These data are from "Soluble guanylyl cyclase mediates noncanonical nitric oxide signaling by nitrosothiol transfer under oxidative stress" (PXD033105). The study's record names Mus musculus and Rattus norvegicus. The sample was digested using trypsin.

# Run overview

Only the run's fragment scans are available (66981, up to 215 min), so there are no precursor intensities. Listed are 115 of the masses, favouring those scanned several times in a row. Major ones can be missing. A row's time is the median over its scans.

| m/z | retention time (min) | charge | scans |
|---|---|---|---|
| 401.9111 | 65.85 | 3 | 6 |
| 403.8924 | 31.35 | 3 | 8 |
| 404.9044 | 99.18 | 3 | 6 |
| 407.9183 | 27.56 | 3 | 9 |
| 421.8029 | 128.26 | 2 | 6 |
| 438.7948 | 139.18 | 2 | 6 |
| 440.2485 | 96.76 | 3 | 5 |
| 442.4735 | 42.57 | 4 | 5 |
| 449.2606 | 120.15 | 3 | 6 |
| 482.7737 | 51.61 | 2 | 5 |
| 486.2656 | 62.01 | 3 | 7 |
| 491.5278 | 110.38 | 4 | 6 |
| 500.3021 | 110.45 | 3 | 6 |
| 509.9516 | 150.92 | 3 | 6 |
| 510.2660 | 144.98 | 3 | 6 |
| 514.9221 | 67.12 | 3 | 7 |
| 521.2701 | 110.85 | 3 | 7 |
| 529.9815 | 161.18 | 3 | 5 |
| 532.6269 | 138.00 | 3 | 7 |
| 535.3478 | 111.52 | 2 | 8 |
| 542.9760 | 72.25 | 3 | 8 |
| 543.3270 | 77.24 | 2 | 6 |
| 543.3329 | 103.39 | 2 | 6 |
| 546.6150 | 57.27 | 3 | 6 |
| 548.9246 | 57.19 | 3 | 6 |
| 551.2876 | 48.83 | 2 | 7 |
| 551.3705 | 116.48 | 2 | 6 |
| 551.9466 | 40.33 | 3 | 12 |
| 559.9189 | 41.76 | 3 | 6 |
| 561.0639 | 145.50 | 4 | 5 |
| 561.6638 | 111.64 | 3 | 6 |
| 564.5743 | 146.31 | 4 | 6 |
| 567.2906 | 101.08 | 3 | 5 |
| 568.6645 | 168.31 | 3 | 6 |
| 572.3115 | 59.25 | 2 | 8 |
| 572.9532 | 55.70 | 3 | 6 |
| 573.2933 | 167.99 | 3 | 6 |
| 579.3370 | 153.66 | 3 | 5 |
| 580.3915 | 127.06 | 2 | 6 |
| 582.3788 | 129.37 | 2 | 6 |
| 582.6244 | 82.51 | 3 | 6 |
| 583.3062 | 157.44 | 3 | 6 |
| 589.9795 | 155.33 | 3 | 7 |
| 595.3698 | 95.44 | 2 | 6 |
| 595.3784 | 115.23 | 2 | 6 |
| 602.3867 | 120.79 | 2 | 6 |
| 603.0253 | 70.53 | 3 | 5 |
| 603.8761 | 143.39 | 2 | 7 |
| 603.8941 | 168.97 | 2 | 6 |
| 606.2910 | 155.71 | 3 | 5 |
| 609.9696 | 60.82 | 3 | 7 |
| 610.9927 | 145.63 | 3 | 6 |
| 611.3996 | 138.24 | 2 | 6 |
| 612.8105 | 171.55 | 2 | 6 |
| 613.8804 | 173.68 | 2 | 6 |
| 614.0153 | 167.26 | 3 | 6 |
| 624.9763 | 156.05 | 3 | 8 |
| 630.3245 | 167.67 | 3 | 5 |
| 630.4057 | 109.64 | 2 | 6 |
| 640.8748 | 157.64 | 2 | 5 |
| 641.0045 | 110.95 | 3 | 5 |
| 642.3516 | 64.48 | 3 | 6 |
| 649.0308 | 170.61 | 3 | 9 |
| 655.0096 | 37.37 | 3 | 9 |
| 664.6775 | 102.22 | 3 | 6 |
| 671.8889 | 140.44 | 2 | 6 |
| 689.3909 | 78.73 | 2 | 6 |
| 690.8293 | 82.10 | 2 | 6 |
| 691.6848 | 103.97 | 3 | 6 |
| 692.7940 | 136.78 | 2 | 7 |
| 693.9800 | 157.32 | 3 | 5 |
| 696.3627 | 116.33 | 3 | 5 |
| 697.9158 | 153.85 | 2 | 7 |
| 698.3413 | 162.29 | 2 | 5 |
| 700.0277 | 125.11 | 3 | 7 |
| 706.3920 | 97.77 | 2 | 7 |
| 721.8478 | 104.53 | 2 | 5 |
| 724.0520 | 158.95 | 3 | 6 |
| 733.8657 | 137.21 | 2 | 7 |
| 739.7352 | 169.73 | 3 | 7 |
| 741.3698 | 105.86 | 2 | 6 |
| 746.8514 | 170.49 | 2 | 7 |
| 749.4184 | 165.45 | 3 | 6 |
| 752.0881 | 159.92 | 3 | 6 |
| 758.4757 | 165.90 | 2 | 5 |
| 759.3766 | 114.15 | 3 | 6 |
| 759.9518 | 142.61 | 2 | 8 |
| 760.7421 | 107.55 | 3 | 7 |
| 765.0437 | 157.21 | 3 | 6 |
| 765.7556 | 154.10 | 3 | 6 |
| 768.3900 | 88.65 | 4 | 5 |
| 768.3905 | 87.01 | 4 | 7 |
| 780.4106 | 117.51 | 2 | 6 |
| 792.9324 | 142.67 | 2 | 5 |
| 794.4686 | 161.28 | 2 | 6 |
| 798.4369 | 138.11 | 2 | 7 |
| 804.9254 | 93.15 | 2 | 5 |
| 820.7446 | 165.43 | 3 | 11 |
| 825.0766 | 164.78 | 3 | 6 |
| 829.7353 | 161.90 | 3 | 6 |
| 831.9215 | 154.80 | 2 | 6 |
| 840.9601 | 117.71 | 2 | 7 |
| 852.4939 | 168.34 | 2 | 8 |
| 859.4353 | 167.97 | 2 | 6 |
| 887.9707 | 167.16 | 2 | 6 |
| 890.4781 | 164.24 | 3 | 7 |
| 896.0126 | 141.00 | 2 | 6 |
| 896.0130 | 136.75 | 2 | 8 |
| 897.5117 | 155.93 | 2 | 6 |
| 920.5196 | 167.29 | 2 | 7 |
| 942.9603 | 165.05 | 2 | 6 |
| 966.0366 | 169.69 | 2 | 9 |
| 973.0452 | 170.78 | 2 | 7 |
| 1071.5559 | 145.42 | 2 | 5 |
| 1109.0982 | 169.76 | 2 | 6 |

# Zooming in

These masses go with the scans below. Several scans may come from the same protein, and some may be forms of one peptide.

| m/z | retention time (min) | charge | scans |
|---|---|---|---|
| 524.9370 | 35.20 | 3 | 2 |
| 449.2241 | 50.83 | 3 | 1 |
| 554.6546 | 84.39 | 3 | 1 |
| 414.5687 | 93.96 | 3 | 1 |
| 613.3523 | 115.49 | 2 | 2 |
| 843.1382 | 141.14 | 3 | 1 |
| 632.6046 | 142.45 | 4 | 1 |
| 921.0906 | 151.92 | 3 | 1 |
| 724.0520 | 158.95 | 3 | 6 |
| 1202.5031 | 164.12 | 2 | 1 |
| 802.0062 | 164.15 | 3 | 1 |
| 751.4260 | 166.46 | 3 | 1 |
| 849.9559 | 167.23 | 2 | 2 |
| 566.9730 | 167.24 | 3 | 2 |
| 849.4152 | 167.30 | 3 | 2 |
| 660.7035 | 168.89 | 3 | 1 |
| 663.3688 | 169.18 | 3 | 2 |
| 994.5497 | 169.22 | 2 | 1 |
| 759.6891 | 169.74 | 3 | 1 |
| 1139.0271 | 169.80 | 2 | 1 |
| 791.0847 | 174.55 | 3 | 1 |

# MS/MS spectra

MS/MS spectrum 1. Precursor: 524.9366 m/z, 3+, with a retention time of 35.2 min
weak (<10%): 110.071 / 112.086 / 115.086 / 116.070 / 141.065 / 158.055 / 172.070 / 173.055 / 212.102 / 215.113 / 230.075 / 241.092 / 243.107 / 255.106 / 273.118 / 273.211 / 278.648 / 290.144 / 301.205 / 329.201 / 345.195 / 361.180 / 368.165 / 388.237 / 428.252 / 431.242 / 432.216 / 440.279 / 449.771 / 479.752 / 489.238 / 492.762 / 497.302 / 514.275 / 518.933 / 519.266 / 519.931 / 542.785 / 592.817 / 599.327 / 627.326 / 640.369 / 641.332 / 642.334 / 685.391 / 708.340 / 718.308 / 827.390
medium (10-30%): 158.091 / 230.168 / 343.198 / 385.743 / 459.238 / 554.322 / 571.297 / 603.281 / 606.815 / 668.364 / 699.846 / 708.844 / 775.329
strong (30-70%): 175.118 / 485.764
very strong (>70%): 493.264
Top candidate: [+229.1629]-ARGGNIGDGGGAADR 99%
Protein: Transitional endoplasmic reticulum ATPase (Vcp, P46462, Rattus norvegicus)
Fragment annotation: 112.086 = Imm-R-NH3; 158.091 = y1-NH3; 172.070 = internal GN; 173.055 = internal GD; 175.118 = y1; 230.075 = internal GDG; 230.168 = cleaved tag; 243.107 = internal GGGA; 273.118 = y2-NH3; 273.211 = a1; 290.144 = y2; 301.205 = b1; 343.198 = b5^2+; 361.180 = y3; 428.252 = b7^2+; 432.216 = y4; 440.279 = b2-NH3; 485.764 = b8^2+; 489.238 = y5; 497.302 = b3-NH3; 514.275 = b9^2+; 518.933 = precursor-H2O^3+; 519.266 = precursor-NH3^3+; 542.785 = b10^2+; 554.322 = b4-NH3; 571.297 = b11^2+; 603.281 = y7; 606.815 = b12^2+; 642.334 = b13^2+; 668.364 = b5-NH3; 685.391 = b5; 699.846 = b14^2+; 718.308 = y8; 775.329 = y9

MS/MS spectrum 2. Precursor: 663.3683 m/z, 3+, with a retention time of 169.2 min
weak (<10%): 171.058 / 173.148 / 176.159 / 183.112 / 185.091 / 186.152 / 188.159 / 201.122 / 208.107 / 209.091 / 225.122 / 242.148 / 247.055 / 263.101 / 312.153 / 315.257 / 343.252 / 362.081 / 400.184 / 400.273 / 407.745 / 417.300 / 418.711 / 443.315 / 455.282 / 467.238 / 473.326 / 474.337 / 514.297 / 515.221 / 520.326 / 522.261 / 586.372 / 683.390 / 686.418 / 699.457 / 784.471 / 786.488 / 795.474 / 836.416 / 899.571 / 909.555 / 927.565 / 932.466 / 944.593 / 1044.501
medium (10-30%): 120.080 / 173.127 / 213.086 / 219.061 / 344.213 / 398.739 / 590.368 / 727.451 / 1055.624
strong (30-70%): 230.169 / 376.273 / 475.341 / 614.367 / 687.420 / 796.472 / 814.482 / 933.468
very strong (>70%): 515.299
Top candidate: [+229.1629]-LGDVISIQPC[+45.9877]PDVK[+229.1629] 99%
Protein: Transitional endoplasmic reticulum ATPase (Vcp, P46462, Rattus norvegicus)
Fragment annotation: 173.127 = internal IS-CO; 183.112 = internal IS-H2O; 185.091 = internal PD-CO; 201.122 = internal IS; 213.086 = internal PD; 219.061 = internal PC[+45.9877]-CO; 230.169 = cleaved tag; 242.148 = internal IQ; 247.055 = internal PC[+45.9877]; 312.153 = internal PDV; 315.257 = a1; 343.252 = b1; 344.213 = y4^2+; 362.081 = internal C[+45.9877]PD; 376.273 = y1; 400.273 = b2; 418.711 = y5^2+; 467.238 = y6^2+; 475.341 = y2; 515.299 = b3; 522.261 = y7-H2O^2+; 586.372 = a4; 590.368 = y3; 614.367 = b4; 687.420 = y4; 699.457 = a5; 727.451 = b5; 786.488 = a6; 796.472 = b6-H2O; 814.482 = b6; 836.416 = y5; 899.571 = a7; 909.555 = b7-H2O; 927.565 = b7; 933.468 = y6; 1044.501 = y7-NH3; 1055.624 = b8

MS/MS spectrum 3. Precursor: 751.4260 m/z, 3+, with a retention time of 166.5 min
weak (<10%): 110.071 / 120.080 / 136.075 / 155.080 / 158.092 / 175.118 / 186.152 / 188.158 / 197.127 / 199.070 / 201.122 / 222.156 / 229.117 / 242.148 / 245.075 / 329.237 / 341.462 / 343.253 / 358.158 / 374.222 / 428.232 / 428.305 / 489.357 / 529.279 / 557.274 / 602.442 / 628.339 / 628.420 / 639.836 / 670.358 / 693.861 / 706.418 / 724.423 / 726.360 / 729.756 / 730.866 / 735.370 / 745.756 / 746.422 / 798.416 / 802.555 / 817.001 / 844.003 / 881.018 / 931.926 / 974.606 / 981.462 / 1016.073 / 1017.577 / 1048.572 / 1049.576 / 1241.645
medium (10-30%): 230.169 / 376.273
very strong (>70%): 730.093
Top candidate: [+229.1629]-M[+15.9949]DELQLFRGDTVLLK[+229.1629] 90%
Protein: Transitional endoplasmic reticulum ATPase (Vcp, P46462, Rattus norvegicus)
Fragment annotation: 120.080 = Imm-F; 230.169 = cleaved tag; 376.273 = y1; 428.232 = b2-CH4SO; 489.357 = y2; 557.274 = b3-CH4SO; 602.442 = y3; 639.836 = b8^2+; 670.358 = b4-CH4SO; 730.093 = precursor-CH4SO^3+; 745.756 = precursor-NH3^3+; 798.416 = b5-CH4SO; 802.555 = y5; 881.018 = y13^2+; 974.606 = y7

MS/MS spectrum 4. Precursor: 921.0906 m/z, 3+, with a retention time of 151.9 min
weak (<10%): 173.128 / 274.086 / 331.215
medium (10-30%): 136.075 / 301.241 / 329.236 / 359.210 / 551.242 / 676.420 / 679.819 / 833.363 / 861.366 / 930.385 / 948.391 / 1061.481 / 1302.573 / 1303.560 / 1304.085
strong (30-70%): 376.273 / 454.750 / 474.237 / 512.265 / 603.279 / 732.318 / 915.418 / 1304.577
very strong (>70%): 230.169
Top candidate: [+229.1629]-EDEEESLNEVGYDDIGGC[+45.9877]RK[+229.1629] 99%
Protein: Transitional endoplasmic reticulum ATPase (Vcp, P46462, Rattus norvegicus)
Fragment annotation: 136.075 = Imm-Y; 230.169 = cleaved tag; 331.215 = a1; 359.210 = b1; 376.273 = y1; 454.750 = y6^2+; 474.237 = b2; 512.265 = y7^2+; 603.279 = b3; 679.819 = y10^2+; 732.318 = b4; 833.363 = a5; 861.366 = b5; 915.418 = precursor-NH3^3+; 930.385 = b6-H2O; 948.391 = b6; 1061.481 = b7

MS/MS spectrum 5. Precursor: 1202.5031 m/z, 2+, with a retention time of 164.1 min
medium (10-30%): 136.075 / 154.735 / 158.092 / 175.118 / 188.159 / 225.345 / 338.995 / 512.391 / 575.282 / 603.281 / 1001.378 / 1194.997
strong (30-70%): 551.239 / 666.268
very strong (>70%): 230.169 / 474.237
Top candidate: [+229.1629]-EDEEESLNEVGYDDIGGC[+45.9877]R 90%
Protein: Transitional endoplasmic reticulum ATPase (Vcp, P46462, Rattus norvegicus)
Fragment annotation: 136.075 = Imm-Y; 158.092 = y1-NH3; 175.118 = y1; 230.169 = cleaved tag; 474.237 = b2; 551.239 = y5; 575.282 = a3; 603.281 = b3; 666.268 = y6; 1001.378 = y9

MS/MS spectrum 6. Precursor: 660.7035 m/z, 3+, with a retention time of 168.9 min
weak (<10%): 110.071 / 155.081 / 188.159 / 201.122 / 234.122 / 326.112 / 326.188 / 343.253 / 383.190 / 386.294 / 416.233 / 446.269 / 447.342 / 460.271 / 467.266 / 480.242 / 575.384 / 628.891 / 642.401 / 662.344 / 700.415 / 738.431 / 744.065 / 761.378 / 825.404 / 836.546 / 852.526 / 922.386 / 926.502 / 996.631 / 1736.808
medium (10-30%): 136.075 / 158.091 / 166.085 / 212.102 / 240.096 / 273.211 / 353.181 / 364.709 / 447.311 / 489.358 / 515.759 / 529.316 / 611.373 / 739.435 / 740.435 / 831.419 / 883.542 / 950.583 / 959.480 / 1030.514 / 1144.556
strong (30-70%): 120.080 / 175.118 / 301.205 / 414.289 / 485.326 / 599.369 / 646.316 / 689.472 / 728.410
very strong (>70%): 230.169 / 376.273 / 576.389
Top candidate: [+229.1629]-AIANECQANFISIK[+229.1629] 99%
Protein: Transitional endoplasmic reticulum ATPase (Vcp, P46462, Rattus norvegicus)
Fragment annotation: 120.080 = Imm-F; 201.122 = internal IS; 230.169 = cleaved tag; 273.211 = a1; 301.205 = b1; 376.273 = y1; 386.294 = a2; 414.289 = b2; 485.326 = b3; 489.358 = y2; 576.389 = y3; 599.369 = b4; 689.472 = y4; 700.415 = a5; 728.410 = b5; 831.419 = b6; 836.546 = y5; 950.583 = y6; 959.480 = b7; 1030.514 = b8; 1144.556 = b9

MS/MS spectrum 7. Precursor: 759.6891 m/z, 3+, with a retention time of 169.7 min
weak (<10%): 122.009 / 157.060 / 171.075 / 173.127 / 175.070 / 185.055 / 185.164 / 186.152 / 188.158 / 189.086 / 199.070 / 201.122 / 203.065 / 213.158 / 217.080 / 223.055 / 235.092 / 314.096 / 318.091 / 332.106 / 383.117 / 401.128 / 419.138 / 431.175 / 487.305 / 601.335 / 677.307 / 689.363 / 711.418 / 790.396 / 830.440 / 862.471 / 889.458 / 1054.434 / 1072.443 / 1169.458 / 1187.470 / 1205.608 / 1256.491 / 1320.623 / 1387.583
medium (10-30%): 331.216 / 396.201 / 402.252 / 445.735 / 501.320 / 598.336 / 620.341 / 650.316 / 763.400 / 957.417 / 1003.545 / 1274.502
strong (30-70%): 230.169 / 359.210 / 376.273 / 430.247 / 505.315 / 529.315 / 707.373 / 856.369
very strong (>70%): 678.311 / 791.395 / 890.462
Top candidate: [+229.1629]-EAVC[+45.9877]IVLSDDTC[+45.9877]SDEK[+229.1629] 99%
Protein: Transitional endoplasmic reticulum ATPase (Vcp, P46462, Rattus norvegicus)
Fragment annotation: 173.127 = internal LS-CO; 175.070 = internal SD-CO; 185.055 = internal SD-H2O; 185.164 = internal IV-CO; 189.086 = internal DT-CO; 199.070 = internal DT-H2O; 201.122 = internal LS; 203.065 = internal SD; 213.158 = internal IV; 217.080 = internal DT; 230.169 = cleaved tag; 314.096 = internal DDT-H2O; 318.091 = internal SDD; 331.216 = a1; 332.106 = internal DDT; 359.210 = b1; 376.273 = y1; 402.252 = a2; 419.138 = internal SDDT; 430.247 = b2; 431.175 = internal LSDD; 487.305 = y2-H2O; 501.320 = a3; 505.315 = y2; 529.315 = b3; 620.341 = y3; 650.316 = a4; 678.311 = b4; 689.363 = y4-H2O; 707.373 = y4; 763.400 = a5; 791.395 = b5; 856.369 = y5; 862.471 = a6; 890.462 = b6; 957.417 = y6; 1003.545 = b7; 1054.434 = y7-H2O; 1072.443 = y7; 1169.458 = y8-H2O; 1187.470 = y8; 1205.608 = b9; 1256.491 = y9-H2O; 1274.502 = y9; 1320.623 = b10; 1387.583 = y10

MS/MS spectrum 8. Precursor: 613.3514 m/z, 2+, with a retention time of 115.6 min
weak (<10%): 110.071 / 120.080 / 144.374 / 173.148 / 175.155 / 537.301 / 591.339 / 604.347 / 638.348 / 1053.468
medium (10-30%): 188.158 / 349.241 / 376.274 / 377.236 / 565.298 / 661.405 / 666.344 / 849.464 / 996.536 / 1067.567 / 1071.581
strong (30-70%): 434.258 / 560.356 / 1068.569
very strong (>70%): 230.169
Top candidate: [+229.1629]-FGMTPSK[+229.1629] 99%
Protein: Transitional endoplasmic reticulum ATPase (Vcp, P46462, Rattus norvegicus)
Fragment annotation: 120.080 = Imm-F; 230.169 = cleaved tag; 349.241 = a1; 376.274 = y1; 377.236 = b1; 434.258 = b2; 537.301 = a3; 560.356 = y3; 565.298 = b3; 604.347 = precursor-H2O^2+; 638.348 = a4; 661.405 = y4; 666.344 = b4; 849.464 = y6

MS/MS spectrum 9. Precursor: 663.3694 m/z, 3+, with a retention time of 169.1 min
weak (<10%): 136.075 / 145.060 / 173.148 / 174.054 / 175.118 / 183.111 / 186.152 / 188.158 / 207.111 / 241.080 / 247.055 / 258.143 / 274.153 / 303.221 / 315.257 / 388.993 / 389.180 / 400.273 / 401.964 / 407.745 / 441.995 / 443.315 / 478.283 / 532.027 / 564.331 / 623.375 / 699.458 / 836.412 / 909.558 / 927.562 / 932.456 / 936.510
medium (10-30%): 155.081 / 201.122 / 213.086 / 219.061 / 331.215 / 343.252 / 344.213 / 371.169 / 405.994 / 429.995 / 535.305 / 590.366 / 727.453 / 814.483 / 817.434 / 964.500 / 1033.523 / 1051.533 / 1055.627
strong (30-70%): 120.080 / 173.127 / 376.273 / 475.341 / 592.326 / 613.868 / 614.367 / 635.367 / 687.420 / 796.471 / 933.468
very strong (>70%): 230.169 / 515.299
Same precursor as scan 2 and at about the same time. Shared peaks include scan 2's b8, y1, y2, y3, y4, y4^2+, y5 and y6.
Top candidate: [+229.1629]-LGDVISIQPC[+45.9877]PDVK[+229.1629] 99%
Protein: Transitional endoplasmic reticulum ATPase (Vcp, P46462, Rattus norvegicus)
Fragment annotation: 173.127 = internal IS-CO; 183.111 = internal IS-H2O; 201.122 = internal IS; 213.086 = internal PD; 219.061 = internal PC[+45.9877]-CO; 230.169 = cleaved tag; 247.055 = internal PC[+45.9877]; 315.257 = a1; 343.252 = b1; 344.213 = y4^2+; 376.273 = y1; 400.273 = b2; 475.341 = y2; 515.299 = b3; 590.366 = y3; 614.367 = b4; 687.420 = y4; 699.458 = a5; 727.453 = b5; 796.471 = b6-H2O; 814.483 = b6; 836.412 = y5; 909.558 = b7-H2O; 927.562 = b7; 933.468 = y6; 1055.627 = b8

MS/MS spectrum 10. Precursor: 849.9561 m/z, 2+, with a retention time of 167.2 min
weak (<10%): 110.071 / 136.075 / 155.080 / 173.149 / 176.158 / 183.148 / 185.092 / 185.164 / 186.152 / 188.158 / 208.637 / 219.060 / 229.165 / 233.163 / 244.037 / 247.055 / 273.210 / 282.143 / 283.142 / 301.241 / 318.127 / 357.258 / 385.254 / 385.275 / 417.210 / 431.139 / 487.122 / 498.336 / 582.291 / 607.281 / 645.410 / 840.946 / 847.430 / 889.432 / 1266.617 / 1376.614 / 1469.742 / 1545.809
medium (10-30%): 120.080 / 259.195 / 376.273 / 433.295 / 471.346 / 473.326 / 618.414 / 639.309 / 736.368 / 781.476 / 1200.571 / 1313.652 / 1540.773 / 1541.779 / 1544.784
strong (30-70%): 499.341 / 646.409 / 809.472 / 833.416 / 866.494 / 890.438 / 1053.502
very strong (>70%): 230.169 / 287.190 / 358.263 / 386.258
Top candidate: [+229.1629]-GVLFYGPPGC[+45.9877]GK[+229.1629] 99%
Protein: Transitional endoplasmic reticulum ATPase (Vcp, P46462, Rattus norvegicus)
Fragment annotation: 120.080 = Imm-F; 136.075 = Imm-Y; 155.080 = internal GP; 230.169 = cleaved tag; 259.195 = a1; 287.190 = b1; 358.263 = a2; 376.273 = y1; 386.258 = b2; 417.210 = y6^2+; 433.295 = y2; 471.346 = a3; 499.341 = b3; 582.291 = y3; 618.414 = a4; 639.309 = y4; 646.409 = b4; 736.368 = y5; 781.476 = a5; 809.472 = b5; 833.416 = y6; 840.946 = precursor-H2O^2+; 866.494 = b6; 890.438 = y7; 1053.502 = y8; 1200.571 = y9; 1266.617 = b10; 1313.652 = y10

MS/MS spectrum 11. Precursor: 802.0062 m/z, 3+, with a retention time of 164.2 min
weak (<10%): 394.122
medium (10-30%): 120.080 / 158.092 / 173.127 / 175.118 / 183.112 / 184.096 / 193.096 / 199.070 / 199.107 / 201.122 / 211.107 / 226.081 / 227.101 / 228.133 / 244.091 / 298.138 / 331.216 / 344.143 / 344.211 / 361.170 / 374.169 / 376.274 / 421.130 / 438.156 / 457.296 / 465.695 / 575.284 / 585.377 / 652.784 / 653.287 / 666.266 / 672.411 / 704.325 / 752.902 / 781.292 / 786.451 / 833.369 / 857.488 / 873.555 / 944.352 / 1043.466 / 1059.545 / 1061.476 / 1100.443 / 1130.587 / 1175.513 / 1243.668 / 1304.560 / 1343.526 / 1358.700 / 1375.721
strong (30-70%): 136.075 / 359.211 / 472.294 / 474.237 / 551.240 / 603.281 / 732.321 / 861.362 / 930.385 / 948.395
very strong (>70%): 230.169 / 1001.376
Same neutral mass as scan 5, in a different charge state and at about the same time. Shared peaks include that scan's b2, b3, y1, y5, y6 and y9.
Top candidate: [+229.1629]-EDEEESLNEVGYDDIGGC[+45.9877]R 99%
Protein: Transitional endoplasmic reticulum ATPase (Vcp, P46462, Rattus norvegicus)
Fragment annotation: 136.075 = Imm-Y; 158.092 = y1-NH3; 173.127 = internal SL-CO; 175.118 = y1; 183.112 = internal SL-H2O; 201.122 = internal SL; 226.081 = internal NE-H2O; 228.133 = internal LN; 230.169 = cleaved tag; 244.091 = internal NE; 331.216 = a1; 344.143 = internal DDI; 359.211 = b1; 394.122 = internal YDD; 421.130 = y4-NH3; 438.156 = y4; 474.237 = b2; 551.240 = y5; 575.284 = a3; 603.281 = b3; 666.266 = y6; 704.325 = a4; 732.321 = b4; 781.292 = y7; 833.369 = a5; 861.362 = b5; 930.385 = b6-H2O; 944.352 = y8; 948.395 = b6; 1001.376 = y9; 1043.466 = b7-H2O; 1061.476 = b7; 1100.443 = y10; 1175.513 = b8; 1304.560 = b9; 1343.526 = y12

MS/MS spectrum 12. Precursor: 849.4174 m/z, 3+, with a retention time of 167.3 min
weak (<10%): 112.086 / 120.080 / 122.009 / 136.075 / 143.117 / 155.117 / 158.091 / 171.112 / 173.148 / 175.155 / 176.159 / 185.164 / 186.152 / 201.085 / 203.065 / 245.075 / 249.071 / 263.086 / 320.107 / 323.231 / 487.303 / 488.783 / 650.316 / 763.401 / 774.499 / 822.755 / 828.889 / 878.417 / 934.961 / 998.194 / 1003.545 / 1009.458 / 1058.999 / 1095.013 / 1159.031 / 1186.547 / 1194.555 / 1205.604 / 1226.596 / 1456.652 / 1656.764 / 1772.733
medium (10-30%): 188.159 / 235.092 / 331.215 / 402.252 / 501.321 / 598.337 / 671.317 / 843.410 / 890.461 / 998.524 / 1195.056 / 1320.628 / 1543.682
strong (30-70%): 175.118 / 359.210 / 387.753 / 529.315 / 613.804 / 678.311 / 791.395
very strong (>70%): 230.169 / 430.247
Relative to scan 7, the neutral mass is about 269.18 Da heavier. Shared peaks include scan 7's b2, b3, b4, b5, b6, b7, b9 and b10. Moved by the same mass: scan 7's y2 to 774.499 (y4 here), y6 to 1226.596 (y8 here), y8 to 1456.652 (y10 here), y9 to 1543.682 (y11 here), y10 to 1656.764 (y12 here).
Top candidate: [+229.1629]-EAVC[+45.9877]IVLSDDTC[+45.9877]SDEK[+229.1629]IR 99%
Protein: Transitional endoplasmic reticulum ATPase (Vcp, P46462, Rattus norvegicus)
Fragment annotation: 112.086 = Imm-R-NH3; 143.117 = internal AV-CO; 158.091 = y1-NH3; 171.112 = internal AV; 175.118 = y1; 203.065 = internal SD; 230.169 = cleaved tag; 235.092 = internal C[+45.9877]I-CO; 245.075 = internal DE; 249.071 = internal VC[+45.9877]; 263.086 = internal C[+45.9877]I; 320.107 = internal AVC[+45.9877]; 323.231 = y3^2+; 331.215 = a1; 359.210 = b1; 387.753 = y4^2+; 402.252 = a2; 430.247 = b2; 487.303 = internal EK[+229.1629]; 488.783 = y6^2+; 501.321 = a3; 529.315 = b3; 613.804 = y8^2+; 650.316 = a4; 671.317 = y9^2+; 678.311 = b4; 763.401 = a5; 774.499 = y4; 791.395 = b5; 828.889 = y12^2+; 843.410 = precursor-H2O^3+; 878.417 = y13^2+; 890.461 = b6; 934.961 = y14^2+; 1003.545 = b7; 1009.458 = y15^2+; 1058.999 = y16^2+; 1205.604 = b9; 1226.596 = y8; 1320.628 = b10; 1456.652 = y10; 1543.682 = y11; 1656.764 = y12; 1772.733 = b14

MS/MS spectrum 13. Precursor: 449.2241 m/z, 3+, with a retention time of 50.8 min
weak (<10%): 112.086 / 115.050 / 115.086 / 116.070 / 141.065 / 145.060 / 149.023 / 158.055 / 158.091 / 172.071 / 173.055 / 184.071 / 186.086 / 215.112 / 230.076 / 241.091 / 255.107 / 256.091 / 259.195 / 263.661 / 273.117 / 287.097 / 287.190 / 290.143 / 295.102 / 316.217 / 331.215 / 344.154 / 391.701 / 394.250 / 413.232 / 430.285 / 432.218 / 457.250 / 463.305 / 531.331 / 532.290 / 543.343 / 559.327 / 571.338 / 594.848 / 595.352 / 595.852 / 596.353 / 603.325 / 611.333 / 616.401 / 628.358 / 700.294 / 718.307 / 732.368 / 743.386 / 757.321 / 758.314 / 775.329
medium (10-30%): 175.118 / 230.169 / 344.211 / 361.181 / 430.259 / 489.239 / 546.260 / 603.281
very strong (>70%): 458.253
Relative to scan 1, the neutral mass is about 227.14 Da lighter. The peaks in common include that scan's y1, y2, y3, y4, y5, y7, y8 and y9. Shifted by that mass: scan 1's b5 to 458.253 (b3 here).
Top candidate: [+229.1629]-GGNIGDGGGAADR 99%
Protein: Transitional endoplasmic reticulum ATPase (Vcp, P46462, Rattus norvegicus)
Fragment annotation: 112.086 = Imm-R-NH3; 115.050 = internal GG; 145.060 = internal GD-CO; 158.091 = y1-NH3; 172.071 = internal GN; 173.055 = internal GD; 175.118 = y1; 186.086 = internal GGA; 230.076 = internal GDG; 230.169 = cleaved tag; 259.195 = a1; 273.117 = y2-NH3; 287.097 = internal GDGG; 287.190 = b1; 290.143 = y2; 316.217 = a2; 344.154 = y3-NH3; 344.211 = b2; 361.181 = y3; 430.259 = a3; 432.218 = y4; 458.253 = b3; 489.239 = y5; 543.343 = a4; 546.260 = y6; 571.338 = b4; 603.281 = y7; 611.333 = b5-NH3; 628.358 = b5; 700.294 = y8-H2O; 718.307 = y8; 743.386 = b6; 757.321 = y9-H2O; 775.329 = y9

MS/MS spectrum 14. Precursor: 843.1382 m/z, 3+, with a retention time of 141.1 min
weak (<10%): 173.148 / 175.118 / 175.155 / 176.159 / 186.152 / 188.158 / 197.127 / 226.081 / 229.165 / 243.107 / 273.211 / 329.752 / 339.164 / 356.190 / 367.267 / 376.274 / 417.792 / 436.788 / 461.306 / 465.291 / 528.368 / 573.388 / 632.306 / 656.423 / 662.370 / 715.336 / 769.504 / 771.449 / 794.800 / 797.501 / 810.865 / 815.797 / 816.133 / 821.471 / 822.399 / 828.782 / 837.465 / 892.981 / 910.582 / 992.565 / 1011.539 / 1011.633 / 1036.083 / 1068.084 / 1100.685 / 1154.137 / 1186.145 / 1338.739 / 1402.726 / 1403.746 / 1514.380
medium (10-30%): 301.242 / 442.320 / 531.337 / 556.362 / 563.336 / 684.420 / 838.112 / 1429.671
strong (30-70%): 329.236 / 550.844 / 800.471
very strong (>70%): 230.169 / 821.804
Top candidate: [+229.1629]-VINQILTEM[+15.9949]DGM[+15.9949]STK[+229.1629]K[+229.1629] 99%
Protein: Transitional endoplasmic reticulum ATPase (Vcp, P46462, Rattus norvegicus)
Fragment annotation: 230.169 = cleaved tag; 301.242 = a1; 329.236 = b1; 356.190 = internal INQ; 367.267 = y2^2+; 376.274 = y1; 417.792 = y3^2+; 442.320 = b2; 461.306 = y4^2+; 528.368 = a3; 531.337 = y6-CH4SO^2+; 556.362 = b3; 563.336 = y6^2+; 656.423 = a4; 684.420 = b4; 769.504 = a5; 797.501 = b5; 821.804 = precursor-CH4SO^3+; 837.465 = precursor-NH3^3+; 910.582 = b6; 1011.633 = b7; 1338.739 = b10-CH4SO; 1402.726 = b10

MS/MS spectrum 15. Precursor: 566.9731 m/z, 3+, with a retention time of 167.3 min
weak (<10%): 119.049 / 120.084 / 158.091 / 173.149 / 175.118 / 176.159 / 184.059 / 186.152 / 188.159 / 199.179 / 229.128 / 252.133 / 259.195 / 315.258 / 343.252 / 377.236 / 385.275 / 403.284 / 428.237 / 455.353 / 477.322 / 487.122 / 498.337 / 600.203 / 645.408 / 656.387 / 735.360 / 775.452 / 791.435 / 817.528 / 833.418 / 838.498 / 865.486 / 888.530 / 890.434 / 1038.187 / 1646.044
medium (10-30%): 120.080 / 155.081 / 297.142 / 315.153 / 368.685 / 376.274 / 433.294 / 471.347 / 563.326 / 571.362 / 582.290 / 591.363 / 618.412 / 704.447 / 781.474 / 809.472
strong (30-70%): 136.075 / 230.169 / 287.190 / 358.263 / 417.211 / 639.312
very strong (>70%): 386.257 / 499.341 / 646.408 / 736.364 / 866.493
Same neutral mass as scan 10, at another charge and at about the same time. Recurring here: scan 10's y1, y2, y3, y4, y5, y6, y6^2+ and y7.
Top candidate: [+229.1629]-GVLFYGPPGC[+45.9877]GK[+229.1629] 99%
Protein: Transitional endoplasmic reticulum ATPase (Vcp, P46462, Rattus norvegicus)
Fragment annotation: 120.080 = Imm-F; 136.075 = Imm-Y; 155.081 = internal GP; 230.169 = cleaved tag; 252.133 = internal GPP; 259.195 = a1; 287.190 = b1; 358.263 = a2; 368.685 = y5^2+; 376.274 = y1; 386.257 = b2; 417.211 = y6^2+; 433.294 = y2; 471.347 = a3; 499.341 = b3; 582.290 = y3; 618.412 = a4; 639.312 = y4; 646.408 = b4; 736.364 = y5; 781.474 = a5; 809.472 = b5; 833.418 = y6; 838.498 = a6; 866.493 = b6; 890.434 = y7
Probable co-eluting peptide: [+229.1629]-ILDFGLAR (2+), giving 175.118 = y1; 563.326 = y5; 571.362 = b3; 775.452 = b5; 791.435 = y7; 888.530 = b6

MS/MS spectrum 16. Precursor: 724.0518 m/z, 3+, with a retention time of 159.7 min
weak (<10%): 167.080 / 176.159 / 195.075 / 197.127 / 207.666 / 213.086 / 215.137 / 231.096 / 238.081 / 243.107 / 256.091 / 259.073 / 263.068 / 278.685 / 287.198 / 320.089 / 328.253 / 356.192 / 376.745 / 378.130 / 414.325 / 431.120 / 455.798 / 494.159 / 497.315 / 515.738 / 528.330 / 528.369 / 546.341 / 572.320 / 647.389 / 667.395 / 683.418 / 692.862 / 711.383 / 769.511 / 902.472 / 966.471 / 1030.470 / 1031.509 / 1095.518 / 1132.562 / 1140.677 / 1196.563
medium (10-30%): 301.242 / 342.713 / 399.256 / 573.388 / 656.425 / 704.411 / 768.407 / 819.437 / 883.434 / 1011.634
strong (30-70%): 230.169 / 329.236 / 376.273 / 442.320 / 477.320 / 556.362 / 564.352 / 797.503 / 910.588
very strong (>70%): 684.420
Relative to scan 14, this peptide measures about 357.26 Da lighter. Recurring here: that scan's b1, b2, b3, b4, b5, b6, b7 and y1.
Top candidate: [+229.1629]-VINQILTEM[+15.9949]DGM[+15.9949]STK[+229.1629] 99%
Protein: Transitional endoplasmic reticulum ATPase (Vcp, P46462, Rattus norvegicus)
Fragment annotation: 197.127 = internal LT-H2O; 213.086 = internal TE-H2O; 215.137 = internal LT; 230.169 = cleaved tag; 231.096 = internal TE; 243.107 = internal NQ; 263.068 = internal M[+15.9949]D; 301.242 = a1; 320.089 = internal M[+15.9949]DG; 329.236 = b1; 356.192 = internal INQ; 376.273 = y1; 378.130 = internal TEM[+15.9949]; 414.325 = a2; 442.320 = b2; 477.320 = y2; 515.738 = y7^2+; 528.369 = a3; 546.341 = y3-H2O; 556.362 = b3; 564.352 = y3; 647.389 = y4-CH4SO; 656.425 = a4; 667.395 = b4-NH3; 684.420 = b4; 704.411 = y5-CH4SO; 711.383 = y4; 768.407 = y5; 769.511 = a5; 797.503 = b5; 819.437 = y6-CH4SO; 883.434 = y6; 910.588 = b6; 966.471 = y7-CH4SO; 1011.634 = b7; 1030.470 = y7; 1095.518 = y8-CH4SO; 1140.677 = b8; 1196.563 = y9-CH4SO

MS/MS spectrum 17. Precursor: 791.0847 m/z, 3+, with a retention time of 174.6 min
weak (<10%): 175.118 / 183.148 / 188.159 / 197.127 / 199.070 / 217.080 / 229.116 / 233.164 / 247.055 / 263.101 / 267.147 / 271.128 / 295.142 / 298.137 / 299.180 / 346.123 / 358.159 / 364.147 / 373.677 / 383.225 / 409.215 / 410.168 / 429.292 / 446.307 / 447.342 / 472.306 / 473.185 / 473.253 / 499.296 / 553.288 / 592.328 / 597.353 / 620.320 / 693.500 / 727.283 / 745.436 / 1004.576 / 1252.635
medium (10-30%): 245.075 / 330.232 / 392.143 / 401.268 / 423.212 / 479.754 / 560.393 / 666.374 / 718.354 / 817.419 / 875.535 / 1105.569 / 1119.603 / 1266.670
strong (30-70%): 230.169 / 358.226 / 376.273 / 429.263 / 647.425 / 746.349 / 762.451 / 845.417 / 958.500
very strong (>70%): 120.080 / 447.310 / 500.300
Top candidate: [+229.1629]-QAAPC[+45.9877]VLFFDELDSIAK[+229.1629] 99%
Protein: Transitional endoplasmic reticulum ATPase (Vcp, P46462, Rattus norvegicus)
Fragment annotation: 120.080 = Imm-F; 217.080 = internal DE-CO; 229.116 = internal LD; 230.169 = cleaved tag; 245.075 = internal DE; 247.055 = internal PC[+45.9877]; 263.101 = internal FD; 267.147 = internal FF-CO; 295.142 = internal FF; 330.232 = a1; 346.123 = internal PC[+45.9877]V; 358.159 = internal DEL; 358.226 = b1; 376.273 = y1; 392.143 = internal FDE; 401.268 = a2; 410.168 = internal FFD; 429.263 = b2; 447.310 = y2; 472.306 = a3; 473.185 = internal DELD; 500.300 = b3; 560.393 = y3; 597.353 = b4; 647.425 = y4; 718.354 = a5; 746.349 = b5; 762.451 = y5; 817.419 = a6; 845.417 = b6; 875.535 = y6; 958.500 = b7; 1004.576 = y7; 1105.569 = b8; 1119.603 = y8; 1252.635 = b9; 1266.670 = y9

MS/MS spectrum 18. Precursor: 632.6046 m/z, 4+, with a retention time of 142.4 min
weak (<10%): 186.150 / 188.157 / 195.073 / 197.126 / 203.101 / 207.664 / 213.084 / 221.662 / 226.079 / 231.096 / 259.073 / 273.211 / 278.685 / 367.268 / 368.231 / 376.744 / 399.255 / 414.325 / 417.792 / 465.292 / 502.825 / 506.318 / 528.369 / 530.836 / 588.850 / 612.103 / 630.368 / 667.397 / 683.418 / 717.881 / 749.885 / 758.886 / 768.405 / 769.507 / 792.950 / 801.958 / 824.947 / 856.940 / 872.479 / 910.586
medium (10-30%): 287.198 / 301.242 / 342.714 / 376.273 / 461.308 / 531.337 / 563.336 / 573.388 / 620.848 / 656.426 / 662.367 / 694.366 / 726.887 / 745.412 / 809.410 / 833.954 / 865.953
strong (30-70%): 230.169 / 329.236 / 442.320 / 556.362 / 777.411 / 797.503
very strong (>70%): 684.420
Same neutral mass as scan 14, in a different charge state. The peaks in common include scan 14's b4, b5, b6, y1, y2^2+, y3^2+, y4^2+ and y6^2+.
Top candidate: [+229.1629]-VINQILTEM[+15.9949]DGM[+15.9949]STK[+229.1629]K[+229.1629] 99%
Protein: Transitional endoplasmic reticulum ATPase (Vcp, P46462, Rattus norvegicus)
Fragment annotation: 203.101 = internal TE-CO; 213.084 = internal TE-H2O; 230.169 = cleaved tag; 231.096 = internal TE; 301.242 = a1; 329.236 = b1; 367.268 = y2^2+; 376.273 = y1; 414.325 = a2; 417.792 = y3^2+; 442.320 = b2; 461.308 = y4^2+; 528.369 = a3; 531.337 = y6-CH4SO^2+; 556.362 = b3; 563.336 = y6^2+; 588.850 = y7-CH4SO^2+; 620.848 = y7^2+; 656.426 = a4; 662.367 = y8-CH4SO^2+; 667.397 = b4-NH3; 684.420 = b4; 694.366 = y8^2+; 726.887 = y9-CH4SO^2+; 749.885 = y9-H2O^2+; 758.886 = y9^2+; 769.507 = a5; 777.411 = y10-CH4SO^2+; 797.503 = b5; 809.410 = y10^2+; 833.954 = y11-CH4SO^2+; 856.940 = y11-H2O^2+; 865.953 = y11^2+; 910.586 = b6

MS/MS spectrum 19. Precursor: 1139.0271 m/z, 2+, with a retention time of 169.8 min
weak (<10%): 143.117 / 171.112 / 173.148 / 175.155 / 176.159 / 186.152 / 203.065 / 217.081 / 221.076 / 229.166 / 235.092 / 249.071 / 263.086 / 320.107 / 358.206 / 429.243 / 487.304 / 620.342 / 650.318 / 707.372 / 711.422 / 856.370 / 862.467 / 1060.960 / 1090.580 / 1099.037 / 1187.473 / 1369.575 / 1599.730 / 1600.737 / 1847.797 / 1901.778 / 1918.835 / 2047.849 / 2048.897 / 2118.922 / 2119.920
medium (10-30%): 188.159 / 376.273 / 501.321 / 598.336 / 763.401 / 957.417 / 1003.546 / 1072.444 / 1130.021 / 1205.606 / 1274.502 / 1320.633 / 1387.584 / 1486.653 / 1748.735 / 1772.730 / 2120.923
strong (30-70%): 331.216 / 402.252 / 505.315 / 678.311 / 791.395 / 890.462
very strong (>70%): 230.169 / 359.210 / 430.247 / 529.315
The same neutral mass as scan 7, at another charge and at about the same time. Shared peaks include scan 7's y3, y4, y5, y6, y7, y8, y9 and y10.
Top candidate: [+229.1629]-EAVC[+45.9877]IVLSDDTC[+45.9877]SDEK[+229.1629] 99%
Protein: Transitional endoplasmic reticulum ATPase (Vcp, P46462, Rattus norvegicus)
Fragment annotation: 143.117 = internal AV-CO; 171.112 = internal AV; 203.065 = internal SD; 217.081 = internal DT; 221.076 = internal VC[+45.9877]-CO; 230.169 = cleaved tag; 235.092 = internal C[+45.9877]I-CO; 249.071 = internal VC[+45.9877]; 263.086 = internal C[+45.9877]I; 320.107 = internal AVC[+45.9877]; 331.216 = a1; 359.210 = b1; 376.273 = y1; 402.252 = a2; 430.247 = b2; 487.304 = y2-H2O; 501.321 = a3; 505.315 = y2; 529.315 = b3; 620.342 = y3; 650.318 = a4; 678.311 = b4; 707.372 = y4; 763.401 = a5; 791.395 = b5; 856.370 = y5; 862.467 = a6; 890.462 = b6; 957.417 = y6; 1003.546 = b7; 1072.444 = y7; 1090.580 = b8; 1130.021 = precursor-H2O^2+; 1187.473 = y8; 1205.606 = b9; 1274.502 = y9; 1320.633 = b10; 1369.575 = y10-H2O; 1387.584 = y10; 1486.653 = y11; 1599.730 = y12; 1600.737 = y12 iso1; 1748.735 = y13; 1772.730 = b14; 1847.797 = y14; 1901.778 = b15; 1918.835 = y15

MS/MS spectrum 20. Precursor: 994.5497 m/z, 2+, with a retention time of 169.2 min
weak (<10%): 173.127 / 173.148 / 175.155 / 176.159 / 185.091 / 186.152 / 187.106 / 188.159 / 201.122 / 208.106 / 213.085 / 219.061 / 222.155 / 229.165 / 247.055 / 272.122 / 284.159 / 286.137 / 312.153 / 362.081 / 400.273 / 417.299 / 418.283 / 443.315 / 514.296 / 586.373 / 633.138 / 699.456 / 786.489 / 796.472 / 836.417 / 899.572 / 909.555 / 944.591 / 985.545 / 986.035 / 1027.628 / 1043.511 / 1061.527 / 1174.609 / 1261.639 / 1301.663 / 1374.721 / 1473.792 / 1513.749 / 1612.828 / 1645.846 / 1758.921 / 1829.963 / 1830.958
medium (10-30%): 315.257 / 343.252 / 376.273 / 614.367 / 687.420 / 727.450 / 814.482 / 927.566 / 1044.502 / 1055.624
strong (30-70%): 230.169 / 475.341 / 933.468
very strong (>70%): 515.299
The same neutral mass as scan 9, in a different charge state and at about the same time. Shared peaks include that scan's b6, b7, b8, y1, y2, y4, y5 and y6.
Top candidate: [+229.1629]-LGDVISIQPC[+45.9877]PDVK[+229.1629] 99%
Protein: Transitional endoplasmic reticulum ATPase (Vcp, P46462, Rattus norvegicus)
Fragment annotation: 173.127 = internal IS-CO; 185.091 = internal PD-CO; 201.122 = internal IS; 213.085 = internal PD; 219.061 = internal PC[+45.9877]-CO; 230.169 = cleaved tag; 247.055 = internal PC[+45.9877]; 272.122 = internal GDV; 312.153 = internal PDV; 315.257 = a1; 343.252 = b1; 362.081 = internal C[+45.9877]PD; 376.273 = y1; 400.273 = b2; 475.341 = y2; 515.299 = b3; 586.373 = a4; 614.367 = b4; 687.420 = y4; 699.456 = a5; 727.450 = b5; 786.489 = a6; 796.472 = b6-H2O; 814.482 = b6; 836.417 = y5; 899.572 = a7; 909.555 = b7-H2O; 927.566 = b7; 933.468 = y6; 985.545 = precursor-H2O^2+; 986.035 = precursor-NH3^2+; 1027.628 = a8; 1043.511 = y7-H2O; 1044.502 = y7-NH3; 1055.624 = b8; 1061.527 = y7; 1174.609 = y8; 1261.639 = y9; 1301.663 = b10; 1374.721 = y10; 1473.792 = y11; 1513.749 = b12; 1612.828 = b13; 1645.846 = y13

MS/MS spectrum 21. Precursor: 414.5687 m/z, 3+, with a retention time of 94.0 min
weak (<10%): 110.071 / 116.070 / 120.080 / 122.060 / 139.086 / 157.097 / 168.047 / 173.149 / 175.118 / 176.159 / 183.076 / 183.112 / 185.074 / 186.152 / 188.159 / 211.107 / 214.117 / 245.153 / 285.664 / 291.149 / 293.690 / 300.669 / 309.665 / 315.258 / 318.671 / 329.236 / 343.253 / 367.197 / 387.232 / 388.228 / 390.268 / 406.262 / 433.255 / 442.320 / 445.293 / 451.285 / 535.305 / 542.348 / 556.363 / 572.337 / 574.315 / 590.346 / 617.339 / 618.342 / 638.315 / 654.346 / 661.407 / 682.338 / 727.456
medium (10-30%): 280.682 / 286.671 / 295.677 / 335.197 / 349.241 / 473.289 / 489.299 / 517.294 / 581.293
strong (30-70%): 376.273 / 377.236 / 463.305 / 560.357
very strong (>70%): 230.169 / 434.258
Compared with scan 8, this peptide measures about 16.00 Da heavier. Shared peaks include scan 8's b1, b2, y1, y3 and y4. Moved by the same mass: that scan's b3 to 581.293, b4 to 682.338.
Top candidate: [+229.1629]-FGM[+15.9949]TPSK[+229.1629] 99%
Protein: Transitional endoplasmic reticulum ATPase (Vcp, P46462, Rattus norvegicus)
Fragment annotation: 120.080 = Imm-F; 230.169 = cleaved tag; 280.682 = y3^2+; 349.241 = a1; 376.273 = y1; 377.236 = b1; 406.262 = a2; 434.258 = b2; 445.293 = y2-H2O; 463.305 = y2; 517.294 = b3-CH4SO; 542.348 = y3-H2O; 560.357 = y3; 581.293 = b3; 618.342 = b4-CH4SO; 654.346 = a4; 661.407 = y4; 682.338 = b4

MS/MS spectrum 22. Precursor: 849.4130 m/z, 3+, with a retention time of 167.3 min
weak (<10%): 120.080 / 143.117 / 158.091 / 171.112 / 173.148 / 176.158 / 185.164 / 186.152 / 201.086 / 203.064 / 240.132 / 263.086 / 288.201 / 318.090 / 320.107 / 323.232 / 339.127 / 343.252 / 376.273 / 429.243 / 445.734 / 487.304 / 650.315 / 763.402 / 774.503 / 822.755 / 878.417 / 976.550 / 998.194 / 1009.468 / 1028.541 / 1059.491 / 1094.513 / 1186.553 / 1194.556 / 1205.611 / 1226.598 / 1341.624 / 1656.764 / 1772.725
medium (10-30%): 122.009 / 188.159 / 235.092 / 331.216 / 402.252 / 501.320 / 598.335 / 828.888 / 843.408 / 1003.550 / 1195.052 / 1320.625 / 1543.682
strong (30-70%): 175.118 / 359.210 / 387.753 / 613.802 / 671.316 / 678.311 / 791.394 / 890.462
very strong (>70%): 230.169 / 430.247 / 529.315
Same precursor as scan 12 and at about the same time. The peaks in common include scan 12's y8, y8^2+, y9^2+, y11, y12, y12^2+, y13^2+ and y15^2+.
Top candidate: [+229.1629]-EAVC[+45.9877]IVLSDDTC[+45.9877]SDEK[+229.1629]IR 99%
Protein: Transitional endoplasmic reticulum ATPase (Vcp, P46462, Rattus norvegicus)
Fragment annotation: 143.117 = internal AV-CO; 158.091 = y1-NH3; 171.112 = internal AV; 175.118 = y1; 203.064 = internal SD; 230.169 = cleaved tag; 235.092 = internal C[+45.9877]I-CO; 263.086 = internal C[+45.9877]I; 288.201 = y2; 318.090 = internal SDD; 320.107 = internal AVC[+45.9877]; 323.232 = y3^2+; 331.216 = a1; 359.210 = b1; 387.753 = y4^2+; 402.252 = a2; 430.247 = b2; 487.304 = internal EK[+229.1629]; 501.320 = a3; 529.315 = b3; 613.802 = y8^2+; 650.315 = a4; 671.316 = y9^2+; 678.311 = b4; 763.402 = a5; 774.503 = y4; 791.394 = b5; 828.888 = y12^2+; 843.408 = precursor-H2O^3+; 878.417 = y13^2+; 890.462 = b6; 976.550 = y6; 1003.550 = b7; 1009.468 = y15^2+; 1094.513 = y17^2+; 1186.553 = b17^2+; 1205.611 = b9; 1226.598 = y8; 1320.625 = b10; 1341.624 = y9; 1543.682 = y11; 1656.764 = y12; 1772.725 = b14

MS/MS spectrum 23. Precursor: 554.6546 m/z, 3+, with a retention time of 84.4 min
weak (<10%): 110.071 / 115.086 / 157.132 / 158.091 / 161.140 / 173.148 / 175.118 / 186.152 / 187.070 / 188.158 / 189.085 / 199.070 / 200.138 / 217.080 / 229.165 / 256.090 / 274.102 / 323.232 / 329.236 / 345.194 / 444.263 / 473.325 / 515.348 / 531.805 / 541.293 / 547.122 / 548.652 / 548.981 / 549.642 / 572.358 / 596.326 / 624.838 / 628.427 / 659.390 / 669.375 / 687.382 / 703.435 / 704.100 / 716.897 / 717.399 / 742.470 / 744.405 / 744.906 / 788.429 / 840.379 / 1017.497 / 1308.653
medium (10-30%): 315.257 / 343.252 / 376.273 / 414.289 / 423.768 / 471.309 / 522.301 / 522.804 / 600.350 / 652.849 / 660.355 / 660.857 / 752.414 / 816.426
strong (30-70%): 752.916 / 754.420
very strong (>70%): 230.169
Top candidate: [+229.1629]-LAGESESNLRK[+229.1629] 99%
Protein: Transitional endoplasmic reticulum ATPase (Vcp, P46462, Rattus norvegicus)
Fragment annotation: 230.169 = cleaved tag; 256.090 = internal GES-H2O; 274.102 = internal GES; 315.257 = a1; 323.232 = y3^2+; 343.252 = b1; 376.273 = y1; 414.289 = b2; 423.768 = y5^2+; 471.309 = b3; 515.348 = y2-NH3; 522.804 = y7-H2O^2+; 531.805 = y7^2+; 548.652 = precursor-H2O^3+; 548.981 = precursor-NH3^3+; 572.358 = a4; 596.326 = y8^2+; 600.350 = b4; 624.838 = y9^2+; 628.427 = y3-NH3; 659.390 = a5; 660.355 = y10^2+; 660.857 = y10^2+ iso1; 669.375 = b5-H2O; 687.382 = b5; 742.470 = y4-NH3; 788.429 = a6; 816.426 = b6; 1017.497 = b8

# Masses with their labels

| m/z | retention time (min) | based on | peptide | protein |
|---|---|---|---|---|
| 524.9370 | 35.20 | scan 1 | [+229.1629]-ARGGNIGDGGGAADR | Vcp |
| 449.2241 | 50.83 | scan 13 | [+229.1629]-GGNIGDGGGAADR | Vcp |
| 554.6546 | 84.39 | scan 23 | [+229.1629]-LAGESESNLRK[+229.1629] | Vcp |
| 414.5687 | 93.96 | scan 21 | [+229.1629]-FGM[+15.9949]TPSK[+229.1629] | Vcp |
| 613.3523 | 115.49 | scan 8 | [+229.1629]-FGMTPSK[+229.1629] | Vcp |
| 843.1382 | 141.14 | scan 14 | [+229.1629]-VINQILTEM[+15.9949]DGM[+15.9949]STK[+229.1629]K[+229.1629] | Vcp |
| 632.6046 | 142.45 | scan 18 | [+229.1629]-VINQILTEM[+15.9949]DGM[+15.9949]STK[+229.1629]K[+229.1629] | Vcp |
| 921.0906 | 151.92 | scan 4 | [+229.1629]-EDEEESLNEVGYDDIGGC[+45.9877]RK[+229.1629] | Vcp |
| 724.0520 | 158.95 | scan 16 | [+229.1629]-VINQILTEM[+15.9949]DGM[+15.9949]STK[+229.1629] | Vcp |
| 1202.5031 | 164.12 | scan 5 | [+229.1629]-EDEEESLNEVGYDDIGGC[+45.9877]R | Vcp |
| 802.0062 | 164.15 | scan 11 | [+229.1629]-EDEEESLNEVGYDDIGGC[+45.9877]R | Vcp |
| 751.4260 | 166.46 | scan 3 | [+229.1629]-M[+15.9949]DELQLFRGDTVLLK[+229.1629] | Vcp |
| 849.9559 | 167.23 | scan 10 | [+229.1629]-GVLFYGPPGC[+45.9877]GK[+229.1629] | Vcp |
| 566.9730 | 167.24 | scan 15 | [+229.1629]-GVLFYGPPGC[+45.9877]GK[+229.1629] | Vcp |
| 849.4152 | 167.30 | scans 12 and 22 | [+229.1629]-EAVC[+45.9877]IVLSDDTC[+45.9877]SDEK[+229.1629]IR | Vcp |
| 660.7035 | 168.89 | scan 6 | [+229.1629]-AIANECQANFISIK[+229.1629] | Vcp |
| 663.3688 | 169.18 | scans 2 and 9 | [+229.1629]-LGDVISIQPC[+45.9877]PDVK[+229.1629] | Vcp |
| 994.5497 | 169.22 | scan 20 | [+229.1629]-LGDVISIQPC[+45.9877]PDVK[+229.1629] | Vcp |
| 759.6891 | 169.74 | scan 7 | [+229.1629]-EAVC[+45.9877]IVLSDDTC[+45.9877]SDEK[+229.1629] | Vcp |
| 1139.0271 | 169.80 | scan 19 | [+229.1629]-EAVC[+45.9877]IVLSDDTC[+45.9877]SDEK[+229.1629] | Vcp |
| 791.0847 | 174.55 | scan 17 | [+229.1629]-QAAPC[+45.9877]VLFFDELDSIAK[+229.1629] | Vcp |

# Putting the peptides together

- Scans 1, 2, 3, 4, 5, 6, 7, 8, 9, 10, 11, 12, 13, 14, 15, 16, 17, 18, 19, 20, 21, 22 and 23: 15 peptides of Transitional endoplasmic reticulum ATPase (Vcp, P46462, Rattus norvegicus). These scans cover residues 46-60, 66-83, 96-109, 192-211, 278-288, 506-524, 530-543 and 568-615 of its 806 residues.